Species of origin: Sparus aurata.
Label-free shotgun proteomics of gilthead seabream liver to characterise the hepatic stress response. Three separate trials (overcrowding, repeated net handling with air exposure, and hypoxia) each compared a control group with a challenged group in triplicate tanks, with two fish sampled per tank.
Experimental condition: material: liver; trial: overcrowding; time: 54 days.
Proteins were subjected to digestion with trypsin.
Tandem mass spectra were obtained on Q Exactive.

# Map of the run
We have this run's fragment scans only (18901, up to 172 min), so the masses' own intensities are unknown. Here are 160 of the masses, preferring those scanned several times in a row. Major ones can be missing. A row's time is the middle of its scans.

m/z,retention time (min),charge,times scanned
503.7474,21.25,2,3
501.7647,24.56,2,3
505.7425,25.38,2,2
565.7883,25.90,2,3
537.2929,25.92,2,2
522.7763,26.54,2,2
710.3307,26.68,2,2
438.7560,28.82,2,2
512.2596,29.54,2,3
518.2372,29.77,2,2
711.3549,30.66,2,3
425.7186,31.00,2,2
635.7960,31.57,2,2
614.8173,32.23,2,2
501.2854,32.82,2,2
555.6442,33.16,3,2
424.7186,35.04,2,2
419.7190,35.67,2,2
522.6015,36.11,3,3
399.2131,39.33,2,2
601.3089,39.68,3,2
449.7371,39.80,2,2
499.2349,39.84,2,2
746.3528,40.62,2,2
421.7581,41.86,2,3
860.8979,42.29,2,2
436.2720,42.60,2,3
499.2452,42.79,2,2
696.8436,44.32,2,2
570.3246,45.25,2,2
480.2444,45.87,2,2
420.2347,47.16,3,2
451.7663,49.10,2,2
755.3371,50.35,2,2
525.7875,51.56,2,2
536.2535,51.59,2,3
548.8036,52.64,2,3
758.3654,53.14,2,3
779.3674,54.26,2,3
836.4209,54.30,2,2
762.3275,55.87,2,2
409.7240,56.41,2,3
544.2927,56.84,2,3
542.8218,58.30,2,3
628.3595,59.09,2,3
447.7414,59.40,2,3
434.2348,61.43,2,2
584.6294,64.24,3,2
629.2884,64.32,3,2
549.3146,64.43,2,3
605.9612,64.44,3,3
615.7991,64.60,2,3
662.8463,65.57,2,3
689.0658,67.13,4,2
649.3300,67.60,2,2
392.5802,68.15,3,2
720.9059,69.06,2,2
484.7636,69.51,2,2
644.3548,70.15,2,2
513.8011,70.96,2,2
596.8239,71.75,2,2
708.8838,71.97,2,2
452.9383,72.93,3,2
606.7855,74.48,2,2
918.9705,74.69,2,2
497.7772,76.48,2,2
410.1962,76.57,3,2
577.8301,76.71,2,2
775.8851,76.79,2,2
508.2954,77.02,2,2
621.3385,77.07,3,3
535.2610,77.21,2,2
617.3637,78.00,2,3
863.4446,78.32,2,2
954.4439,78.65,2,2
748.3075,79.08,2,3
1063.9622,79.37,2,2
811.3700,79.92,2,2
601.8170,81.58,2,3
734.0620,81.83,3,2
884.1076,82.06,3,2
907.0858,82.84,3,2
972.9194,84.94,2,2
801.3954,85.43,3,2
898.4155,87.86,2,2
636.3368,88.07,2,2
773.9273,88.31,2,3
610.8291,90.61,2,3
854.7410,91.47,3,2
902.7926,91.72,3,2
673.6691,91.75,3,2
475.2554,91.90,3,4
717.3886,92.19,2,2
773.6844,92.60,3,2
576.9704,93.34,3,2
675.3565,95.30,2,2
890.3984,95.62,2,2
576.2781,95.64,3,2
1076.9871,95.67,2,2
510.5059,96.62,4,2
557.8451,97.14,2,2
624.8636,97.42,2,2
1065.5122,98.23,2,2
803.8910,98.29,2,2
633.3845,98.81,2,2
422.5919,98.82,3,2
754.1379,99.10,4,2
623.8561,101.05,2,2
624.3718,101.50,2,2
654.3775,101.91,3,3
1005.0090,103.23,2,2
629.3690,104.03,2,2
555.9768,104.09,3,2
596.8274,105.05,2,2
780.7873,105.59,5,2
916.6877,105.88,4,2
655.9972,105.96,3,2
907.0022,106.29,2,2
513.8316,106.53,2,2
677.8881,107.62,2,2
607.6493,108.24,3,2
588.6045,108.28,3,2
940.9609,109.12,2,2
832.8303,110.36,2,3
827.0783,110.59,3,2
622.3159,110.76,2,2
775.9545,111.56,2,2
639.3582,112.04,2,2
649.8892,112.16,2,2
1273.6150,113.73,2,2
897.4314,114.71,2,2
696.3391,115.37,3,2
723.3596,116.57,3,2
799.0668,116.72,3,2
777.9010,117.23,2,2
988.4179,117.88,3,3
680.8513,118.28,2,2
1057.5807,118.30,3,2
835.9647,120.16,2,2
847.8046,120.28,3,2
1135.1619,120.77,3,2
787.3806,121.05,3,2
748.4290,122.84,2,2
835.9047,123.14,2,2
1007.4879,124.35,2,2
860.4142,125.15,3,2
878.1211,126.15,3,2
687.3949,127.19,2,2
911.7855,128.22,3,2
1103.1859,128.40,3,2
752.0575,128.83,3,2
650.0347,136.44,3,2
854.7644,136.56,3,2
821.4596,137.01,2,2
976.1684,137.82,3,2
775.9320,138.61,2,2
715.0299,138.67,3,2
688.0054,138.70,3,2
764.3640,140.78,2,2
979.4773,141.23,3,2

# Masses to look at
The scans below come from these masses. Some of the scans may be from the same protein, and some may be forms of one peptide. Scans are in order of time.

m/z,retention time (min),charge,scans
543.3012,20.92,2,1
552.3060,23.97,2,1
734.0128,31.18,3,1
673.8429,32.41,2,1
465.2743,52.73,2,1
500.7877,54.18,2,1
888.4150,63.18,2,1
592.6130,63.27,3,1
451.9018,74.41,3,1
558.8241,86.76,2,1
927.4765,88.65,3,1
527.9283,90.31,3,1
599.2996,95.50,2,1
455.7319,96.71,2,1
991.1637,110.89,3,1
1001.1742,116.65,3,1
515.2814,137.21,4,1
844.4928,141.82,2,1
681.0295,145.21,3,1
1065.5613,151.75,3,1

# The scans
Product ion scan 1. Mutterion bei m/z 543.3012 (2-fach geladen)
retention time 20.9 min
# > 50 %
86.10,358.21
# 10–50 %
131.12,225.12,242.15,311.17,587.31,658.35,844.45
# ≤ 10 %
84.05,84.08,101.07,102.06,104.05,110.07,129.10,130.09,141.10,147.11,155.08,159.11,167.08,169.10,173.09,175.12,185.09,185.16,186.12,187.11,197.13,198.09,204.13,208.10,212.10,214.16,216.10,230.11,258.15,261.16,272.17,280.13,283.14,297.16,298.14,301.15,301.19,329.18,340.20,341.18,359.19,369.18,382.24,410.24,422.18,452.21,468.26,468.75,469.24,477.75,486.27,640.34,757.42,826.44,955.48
Candidates:
#1 LQSVATQPGGK (0.99)
Fragment annotation:
immonium Q-NH3	84.05
immonium K-NH3	84.08
immonium L/I	86.10
immonium Q	101.07
y1-H2O	129.10
y1-NH3	130.09
y1	147.11
internal-PG	155.08
internal-AT	173.09
y2-H2O	186.12
y2-NH3	187.11
internal-QS-H2O	198.09
y2	204.13
internal-PGG	212.10
a2	214.16
internal-QS	216.10
b2-NH3	225.12
internal-TQ	230.11
b2	242.15
internal-SVA	258.15
y3	261.16
internal-QPG	283.14
internal-ATQ	301.15
a3	301.19
b3-H2O	311.17
b3	329.18
y4-H2O	340.20
y4-NH3	341.18
y4	358.21
internal-SVAT	359.19
b4-H2O	410.24
y5-NH3	469.24
y10-H2O²⁺	477.75
y5	486.27
y6	587.31
y7-H2O	640.34
y7	658.35
y8	757.42
y9-H2O	826.44
y9	844.45
y10-NH3	955.48

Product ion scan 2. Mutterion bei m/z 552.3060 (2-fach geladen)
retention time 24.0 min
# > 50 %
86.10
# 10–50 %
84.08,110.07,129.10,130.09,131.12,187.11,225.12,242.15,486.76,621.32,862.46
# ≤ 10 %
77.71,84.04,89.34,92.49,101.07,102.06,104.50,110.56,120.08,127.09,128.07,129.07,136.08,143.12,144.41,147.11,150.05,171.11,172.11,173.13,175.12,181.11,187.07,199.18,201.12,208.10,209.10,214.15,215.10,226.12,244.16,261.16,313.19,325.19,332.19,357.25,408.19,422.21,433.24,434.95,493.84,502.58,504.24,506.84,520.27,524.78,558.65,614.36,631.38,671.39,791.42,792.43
Candidates:
#1 IQAGLTSTANK (0.99)
Fragment annotation:
immonium Q-NH3	84.04
immonium K-NH3	84.08
immonium L/I	86.10
immonium Q	101.07
internal-AG	129.07
y1-H2O	129.10
y1-NH3	130.09
internal-GL-CO	143.12
y1	147.11
internal-GL	171.11
a2	214.15
b2-NH3	225.12
b2	242.15
y2	261.16
b3	313.19
y3	332.19
y4	433.24
y10-H2O²⁺	486.76
y5	520.27
y6	621.32
y8	791.42
y9	862.46

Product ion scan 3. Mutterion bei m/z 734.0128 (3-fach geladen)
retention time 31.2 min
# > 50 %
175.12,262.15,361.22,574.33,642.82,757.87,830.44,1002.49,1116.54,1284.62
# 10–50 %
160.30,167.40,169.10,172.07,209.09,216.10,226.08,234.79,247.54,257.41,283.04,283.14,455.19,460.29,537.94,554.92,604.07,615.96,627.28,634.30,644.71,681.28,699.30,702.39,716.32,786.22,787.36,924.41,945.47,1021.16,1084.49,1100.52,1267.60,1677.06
Candidates:
#1 TNETGAAAAEPANGDQQNVVSR (0.99)
Fragment annotation:
internal-PA	169.10
internal-NG	172.07
y1	175.12
b2	216.10
y2	262.15
internal-PAN	283.14
y3	361.22
internal-PANGD	455.19
y4	460.29
y5	574.33
b7-H2O	627.28
y12-NH3²⁺	634.30
y12²⁺	642.82
b8-NH3	699.30
y6	702.39
b8	716.32
b9	787.36
y7	830.44
y8	945.47
y9	1002.49
b12	1084.49
p²⁺	1100.52
y10	1116.54
y12-NH3	1267.60
y12	1284.62

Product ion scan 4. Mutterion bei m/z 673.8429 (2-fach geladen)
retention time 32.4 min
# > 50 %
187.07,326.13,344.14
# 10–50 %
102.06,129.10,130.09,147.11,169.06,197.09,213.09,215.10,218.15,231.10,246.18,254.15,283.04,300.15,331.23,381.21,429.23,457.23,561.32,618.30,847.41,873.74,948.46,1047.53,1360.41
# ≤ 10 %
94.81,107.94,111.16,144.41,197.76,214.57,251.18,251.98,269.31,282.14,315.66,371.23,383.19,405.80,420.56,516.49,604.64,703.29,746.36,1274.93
Candidates:
#1 EGIVTTQEQDVK (0.99)
Fragment annotation:
a1	102.06
y1-H2O	129.10
y1-NH3	130.09
y1	147.11
b2-H2O	169.06
b2	187.07
y2	246.18
b3-H2O	282.14
b3	300.15
internal-GIVT	371.23
b4-H2O	381.21
y5	618.30
y6	746.36
y7	847.41
y8	948.46
y9	1047.53

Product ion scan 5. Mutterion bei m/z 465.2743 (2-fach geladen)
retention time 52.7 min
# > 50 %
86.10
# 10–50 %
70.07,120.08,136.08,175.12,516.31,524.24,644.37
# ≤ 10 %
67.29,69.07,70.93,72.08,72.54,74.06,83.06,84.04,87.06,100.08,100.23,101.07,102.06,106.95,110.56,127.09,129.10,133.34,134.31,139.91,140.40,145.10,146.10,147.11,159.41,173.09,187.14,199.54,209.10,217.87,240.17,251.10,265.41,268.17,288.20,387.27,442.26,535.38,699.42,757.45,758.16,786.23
Candidates:
#1 ATIQEVLR (0.99)
Fragment annotation:
immonium V	72.08
immonium T	74.06
immonium E-H2O	84.04
immonium L/I	86.10
immonium Q	101.07
immonium E	102.06
a2	145.10
b2	173.09
y1	175.12
b3-H2O	268.17
y2	288.20
y3	387.27
y4	516.31
y5	644.37
y6	757.45

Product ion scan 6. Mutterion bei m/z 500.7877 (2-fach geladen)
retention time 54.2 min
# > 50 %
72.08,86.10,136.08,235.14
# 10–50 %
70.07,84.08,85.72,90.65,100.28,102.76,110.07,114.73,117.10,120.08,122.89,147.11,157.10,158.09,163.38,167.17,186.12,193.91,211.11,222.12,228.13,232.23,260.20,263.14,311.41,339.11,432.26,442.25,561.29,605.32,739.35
Candidates:
#1 VQLVDGELK (0.95)
Fragment annotation:
immonium V	72.08
immonium K-NH3	84.08
immonium L/I	86.10
y1	147.11
b2-NH3	211.11
b2	228.13
y2	260.20
y8-H2O²⁺	442.25
y5	561.29

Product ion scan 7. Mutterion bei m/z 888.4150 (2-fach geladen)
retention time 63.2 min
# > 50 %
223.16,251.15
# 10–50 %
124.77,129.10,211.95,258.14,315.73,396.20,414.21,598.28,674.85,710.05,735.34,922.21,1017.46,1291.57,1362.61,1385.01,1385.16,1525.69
Candidates:
#1 HLYAEQQLQEMEEK (0.60)
Fragment annotation:
y1-H2O	129.10
a2	223.16
b2	251.15
y2-H2O	258.14
b3-H2O	396.20
b3	414.21
y8-NH3	1017.46
y10	1291.57
y11	1362.61
y12	1525.69

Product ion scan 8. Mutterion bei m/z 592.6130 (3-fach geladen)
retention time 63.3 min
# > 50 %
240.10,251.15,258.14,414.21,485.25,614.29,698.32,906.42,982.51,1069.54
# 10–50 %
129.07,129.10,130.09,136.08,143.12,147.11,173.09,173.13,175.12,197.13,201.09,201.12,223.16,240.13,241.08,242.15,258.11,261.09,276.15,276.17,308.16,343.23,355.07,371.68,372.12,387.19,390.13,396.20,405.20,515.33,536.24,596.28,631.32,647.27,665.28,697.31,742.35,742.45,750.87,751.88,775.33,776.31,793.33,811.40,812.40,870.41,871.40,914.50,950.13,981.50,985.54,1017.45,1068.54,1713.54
Candidates:
#1 HLYAEQQLQEMEEK (0.99)
Fragment annotation:
y1-H2O	129.10
y1-NH3	130.09
immonium Y	136.08
y1	147.11
internal-AE-CO	173.09
internal-AE	201.09
a2	223.16
internal-EQ-H2O	240.10
internal-QL	242.15
b2	251.15
internal-EQ	258.11
y2-H2O	258.14
internal-EM	261.09
y2	276.15
b6²⁺	371.68
internal-EME-H2O	372.12
y3-H2O	387.19
internal-EME	390.13
b3-H2O	396.20
y3	405.20
b3	414.21
b4	485.25
y4	536.24
b5-H2O	596.28
b5	614.29
y5-H2O	647.27
y5	665.28
b6	742.35
y6-H2O	775.33
y6-NH3	776.31
y6	793.33
b7	870.41
y7	906.42
y8-NH3	1017.45

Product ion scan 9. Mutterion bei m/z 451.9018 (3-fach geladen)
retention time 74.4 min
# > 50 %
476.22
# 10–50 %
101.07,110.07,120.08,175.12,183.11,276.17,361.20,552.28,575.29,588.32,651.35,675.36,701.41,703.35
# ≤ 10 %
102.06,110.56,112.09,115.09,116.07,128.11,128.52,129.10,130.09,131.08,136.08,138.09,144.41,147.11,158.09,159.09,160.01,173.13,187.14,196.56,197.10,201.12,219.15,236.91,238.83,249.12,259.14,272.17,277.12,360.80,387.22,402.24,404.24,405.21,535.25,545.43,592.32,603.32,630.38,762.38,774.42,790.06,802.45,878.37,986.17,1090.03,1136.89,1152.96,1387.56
Candidates:
#1 RGFDVQVFETR (0.99)
Fragment annotation:
immonium Q	101.07
immonium E	102.06
immonium R-NH3	112.09
immonium F	120.08
y1-NH3	158.09
y1	175.12
b2-NH3	197.10
internal-FE-CO	249.12
y2-NH3	259.14
y2	276.17
internal-FE	277.12
b3	361.20
y3	405.21
b4	476.22
y4-NH3	535.25
y4	552.28
b5	575.29
y5	651.35
a6	675.36
b6	703.35
y6-NH3	762.38

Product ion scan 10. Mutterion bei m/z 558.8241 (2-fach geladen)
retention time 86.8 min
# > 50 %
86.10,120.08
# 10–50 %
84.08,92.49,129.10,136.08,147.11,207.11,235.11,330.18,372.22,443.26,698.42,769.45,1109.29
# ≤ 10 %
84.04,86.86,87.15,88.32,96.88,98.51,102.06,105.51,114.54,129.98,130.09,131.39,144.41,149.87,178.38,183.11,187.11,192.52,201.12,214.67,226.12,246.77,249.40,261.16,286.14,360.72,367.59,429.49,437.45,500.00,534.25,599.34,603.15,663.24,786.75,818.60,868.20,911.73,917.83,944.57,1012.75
Candidates:
#1 FSLAGVVAPGAK (0.99)
Fragment annotation:
immonium K-NH3	84.08
immonium L/I	86.10
immonium F	120.08
y1-H2O	129.10
y1-NH3	130.09
y1	147.11
y2-NH3	201.12
a2	207.11
internal-APG	226.12
b2	235.11
b3-H2O	330.18
y4	372.22
y5	443.26
y8	698.42
y9	769.45

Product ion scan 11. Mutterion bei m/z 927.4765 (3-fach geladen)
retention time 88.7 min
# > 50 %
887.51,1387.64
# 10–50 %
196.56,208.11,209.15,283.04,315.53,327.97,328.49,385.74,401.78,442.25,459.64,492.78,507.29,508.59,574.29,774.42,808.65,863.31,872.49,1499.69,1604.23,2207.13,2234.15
Candidates:
#1 LQQHPAVIPPLAQPETEELDGGTPSR (0.60)
Fragment annotation:
b9²⁺	492.78
internal-PPLAQ	507.29
y6	574.29
b7	774.42
b8	887.51
y13	1387.64
b20	2207.13

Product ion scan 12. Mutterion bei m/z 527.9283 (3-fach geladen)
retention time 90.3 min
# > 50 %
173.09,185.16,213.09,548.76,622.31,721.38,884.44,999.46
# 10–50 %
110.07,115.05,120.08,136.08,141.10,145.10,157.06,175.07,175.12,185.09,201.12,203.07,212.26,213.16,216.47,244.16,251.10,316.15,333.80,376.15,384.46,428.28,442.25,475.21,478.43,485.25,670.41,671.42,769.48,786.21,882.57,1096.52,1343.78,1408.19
Candidates:
#1 SDLVAPDYVHFYR (0.99)
Fragment annotation:
immonium H	110.07
immonium F	120.08
immonium Y	136.08
a2	175.07
y1	175.12
internal-PD-CO	185.09
internal-LV-CO	185.16
b2	203.07
internal-PD	213.09
internal-LV	213.16
b3	316.15
internal-PDY	376.15
internal-PDYV	475.21
y3	485.25
y8²⁺	548.76
y4	622.31
y5	721.38
y6	884.44
y7	999.46
y8	1096.52

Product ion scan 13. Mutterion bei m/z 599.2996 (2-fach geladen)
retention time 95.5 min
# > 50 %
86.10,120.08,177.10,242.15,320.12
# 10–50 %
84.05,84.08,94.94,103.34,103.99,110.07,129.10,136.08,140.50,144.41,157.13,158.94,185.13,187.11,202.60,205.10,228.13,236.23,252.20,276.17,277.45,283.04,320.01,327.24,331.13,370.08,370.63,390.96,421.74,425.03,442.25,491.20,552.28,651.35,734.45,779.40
Relative to scan 9, this peptide measures about 156.10 Da lighter. Recurring here: scan 9's y2, y4 and y5. Moved by the same mass: that scan's b3 to 205.10 (b2 here), b4 to 320.12 (b3 here).
Candidates:
#1 GFDVQVFETR (0.99)
Fragment annotation:
immonium E-H2O	84.05
immonium F	120.08
a2	177.10
b2	205.10
y2	276.17
b3	320.12
y4	552.28
y5	651.35
y6	779.40

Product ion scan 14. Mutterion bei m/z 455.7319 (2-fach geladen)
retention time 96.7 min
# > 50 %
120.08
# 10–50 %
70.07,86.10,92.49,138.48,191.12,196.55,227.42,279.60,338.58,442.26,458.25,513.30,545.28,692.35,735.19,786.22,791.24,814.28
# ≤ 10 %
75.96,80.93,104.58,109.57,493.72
Candidates:
#1 AFFSPWR (0.99)
Fragment annotation:
immonium P	70.07
immonium F	120.08
a2	191.12
y3	458.25
y4	545.28
y5	692.35

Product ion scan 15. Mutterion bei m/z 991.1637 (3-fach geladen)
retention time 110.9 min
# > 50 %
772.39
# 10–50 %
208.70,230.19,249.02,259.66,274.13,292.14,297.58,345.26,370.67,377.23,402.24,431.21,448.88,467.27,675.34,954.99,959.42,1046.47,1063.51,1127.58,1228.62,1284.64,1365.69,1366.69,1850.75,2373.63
Candidates:
#1 GPHLSQTDGGIPFWIHTGNAIPSADQVR (0.90)
Fragment annotation:
b3-H2O	274.13
b3	292.14
y3	402.24
internal-PFW	431.21
y6	675.34
y7	772.39
y17²⁺	954.99
b11	1063.51
y11	1127.58
y12	1228.62
y13	1365.69
y13 M+1	1366.69

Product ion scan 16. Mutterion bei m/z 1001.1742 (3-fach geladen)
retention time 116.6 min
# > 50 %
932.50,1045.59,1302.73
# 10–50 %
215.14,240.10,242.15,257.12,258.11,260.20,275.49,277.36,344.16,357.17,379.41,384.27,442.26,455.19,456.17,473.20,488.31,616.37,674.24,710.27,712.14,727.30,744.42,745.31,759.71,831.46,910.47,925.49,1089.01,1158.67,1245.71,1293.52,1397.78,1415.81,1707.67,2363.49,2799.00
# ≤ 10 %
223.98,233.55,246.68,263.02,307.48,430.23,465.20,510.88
Candidates:
#1 GTNAESGQLDTAGQQQLGSILTSQQEVLK (0.99)
Fragment annotation:
internal-LT	215.14
internal-QE-H2O	240.10
internal-QL	242.15
internal-QQ	257.12
internal-QE	258.11
y2	260.20
b4	344.16
internal-QLD	357.17
internal-LTSQ	430.23
b5-H2O	455.19
b5-NH3	456.17
b5	473.20
y4	488.31
y5	616.37
b8-H2O	727.30
y6	744.42
b8	745.31
y7	831.46
y26³⁺	910.47
y8	932.50
y9	1045.59
y10	1158.67
y11	1245.71
y12	1302.73
y13	1415.81

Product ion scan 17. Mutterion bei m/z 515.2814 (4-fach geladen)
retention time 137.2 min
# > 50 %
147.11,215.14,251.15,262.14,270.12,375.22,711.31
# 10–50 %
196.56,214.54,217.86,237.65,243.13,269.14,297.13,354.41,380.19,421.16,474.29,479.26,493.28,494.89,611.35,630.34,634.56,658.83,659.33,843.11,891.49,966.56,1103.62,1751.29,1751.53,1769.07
Candidates:
#1 QWIEGDLLHLEIHVLDK (0.90)
Fragment annotation:
y1	147.11
internal-IE-CO	215.14
internal-IE	243.13
internal-LH	251.15
y2	262.14
b2-H2O	297.13
y3	375.22
internal-HLE	380.19
y4	474.29
internal-DLLH	479.26
internal-LHLE	493.28
y5	611.35
b11-H2O²⁺	658.83
b11-NH3²⁺	659.33
b6-H2O	711.31
y8	966.56
y9	1103.62

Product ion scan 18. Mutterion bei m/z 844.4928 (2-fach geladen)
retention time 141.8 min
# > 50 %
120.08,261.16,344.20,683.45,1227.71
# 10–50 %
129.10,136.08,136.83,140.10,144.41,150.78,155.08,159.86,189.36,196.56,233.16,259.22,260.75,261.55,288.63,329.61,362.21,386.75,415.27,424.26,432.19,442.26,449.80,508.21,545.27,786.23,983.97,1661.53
Candidates:
#1 IFTVPGYNIPVLNIK (0.90)
Fragment annotation:
immonium F	120.08
y1-H2O	129.10
immonium Y	136.08
internal-PG	155.08
a2	233.16
b2	261.16
b3-H2O	344.20
b3	362.21
internal-NIPV	424.26
internal-PGYN	432.19
internal-PGYNI	545.27
y6	683.45
y11	1227.71

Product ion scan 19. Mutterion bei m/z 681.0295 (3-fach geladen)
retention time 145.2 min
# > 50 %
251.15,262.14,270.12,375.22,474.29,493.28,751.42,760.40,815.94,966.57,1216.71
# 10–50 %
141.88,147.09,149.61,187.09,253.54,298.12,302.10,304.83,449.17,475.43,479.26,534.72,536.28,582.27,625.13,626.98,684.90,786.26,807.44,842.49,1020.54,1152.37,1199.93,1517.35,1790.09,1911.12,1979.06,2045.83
Against scan 17, the neutral mass is about 17.03 Da lighter. Shared peaks include that scan's y2, y3, y4 and y8.
Candidates:
#1 [Gln->pyro-Glu]-QWIEGDLLHLEIHVLDK (0.99)
Fragment annotation:
y2	262.14
a2	270.12
b2	298.12
internal-EGD	302.10
y3	375.22
y4	474.29
internal-DLLH	479.26
internal-LHLE	493.28
y13²⁺	751.42
y14-NH3²⁺	807.44
y14²⁺	815.94
y8	966.57
y10	1216.71

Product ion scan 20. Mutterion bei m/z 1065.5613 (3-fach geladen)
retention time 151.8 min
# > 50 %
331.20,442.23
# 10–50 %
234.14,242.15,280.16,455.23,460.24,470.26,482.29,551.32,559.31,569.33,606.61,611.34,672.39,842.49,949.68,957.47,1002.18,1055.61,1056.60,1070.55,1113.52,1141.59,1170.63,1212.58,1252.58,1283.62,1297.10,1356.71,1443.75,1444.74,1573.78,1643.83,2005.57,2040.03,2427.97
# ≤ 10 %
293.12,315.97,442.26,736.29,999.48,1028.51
Candidates:
#1 EVLQVMEQLAPLSLAESWDNVGLLVEPSK (0.99)
Fragment annotation:
y2	234.14
internal-LQ	242.15
y3	331.20
y4-H2O	442.23
y4	460.24
b4	470.26
internal-PLSLA	482.29
b5-H2O	551.32
y5	559.31
b5	569.33
internal-PLSLAE	611.34
y6	672.39
y8	842.49
b8	957.47
y10	1055.61
b9	1070.55
b10	1141.59
y11	1170.63
y12	1356.71
y13	1443.75
y13 M+1	1444.74
y15	1643.83

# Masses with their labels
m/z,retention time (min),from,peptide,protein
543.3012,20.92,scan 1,LQSVATQPGGK,NOMO2
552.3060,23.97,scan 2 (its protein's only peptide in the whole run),IQAGLTSTANK,DCTN3 (rests on one peptide)
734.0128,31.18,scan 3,TNETGAAAAEPANGDQQNVVSR,plin3
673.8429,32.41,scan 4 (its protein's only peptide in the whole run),EGIVTTQEQDVK,TRAP1 (rests on one peptide)
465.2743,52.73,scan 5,ATIQEVLR,AP2A1
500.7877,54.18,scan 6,VQLVDGELK,Ig-like domain-containing protein (A0A671V6C9)
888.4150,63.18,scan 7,HLYAEQQLQEMEEK (uncertain),"MYH9, if the peptide is right"
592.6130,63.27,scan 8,HLYAEQQLQEMEEK,MYH9
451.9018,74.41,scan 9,RGFDVQVFETR,KMO
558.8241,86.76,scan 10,FSLAGVVAPGAK,APOB
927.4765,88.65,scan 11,LQQHPAVIPPLAQPETEELDGGTPSR (uncertain),"EXOC1, if the peptide is right"
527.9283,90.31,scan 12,SDLVAPDYVHFYR,Ig-like domain-containing protein (A0A671V6C9)
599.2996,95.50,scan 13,GFDVQVFETR,KMO
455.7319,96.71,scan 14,AFFSPWR,mpx
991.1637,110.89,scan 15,GPHLSQTDGGIPFWIHTGNAIPSADQVR,LMAN1
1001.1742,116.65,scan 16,GTNAESGQLDTAGQQQLGSILTSQQEVLK,LMAN1
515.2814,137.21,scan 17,QWIEGDLLHLEIHVLDK,RBP2
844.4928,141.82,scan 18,IFTVPGYNIPVLNIK,APOB
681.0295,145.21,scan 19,[Gln->pyro-Glu]-QWIEGDLLHLEIHVLDK,RBP2
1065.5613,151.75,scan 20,EVLQVMEQLAPLSLAESWDNVGLLVEPSK,nif3l1

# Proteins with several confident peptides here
- Scans 6 and 12: 2 peptides of Ig-like domain-containing protein (LOC115589970, A0A671V6C9). These scans cover residues 1028-1040 and 1057-1065 of its 1547 residues.
- Scans 9 and 13: 2 peptides of Kynurenine 3-monooxygenase (KMO, A0A671TRG2). These scans cover residues 33-43 of its 471 residues.
- Scans 10 and 18: 2 peptides of Apolipoprotein B (APOB, A0A671VIR8). These scans cover residues 834-845 and 3177-3191 of its 4385 residues.
- Scans 15 and 16: 2 peptides of Lectin, mannose-binding, 1 (LMAN1, A0A671VHL7). These scans cover residues 56-83 and 376-404 of its 515 residues.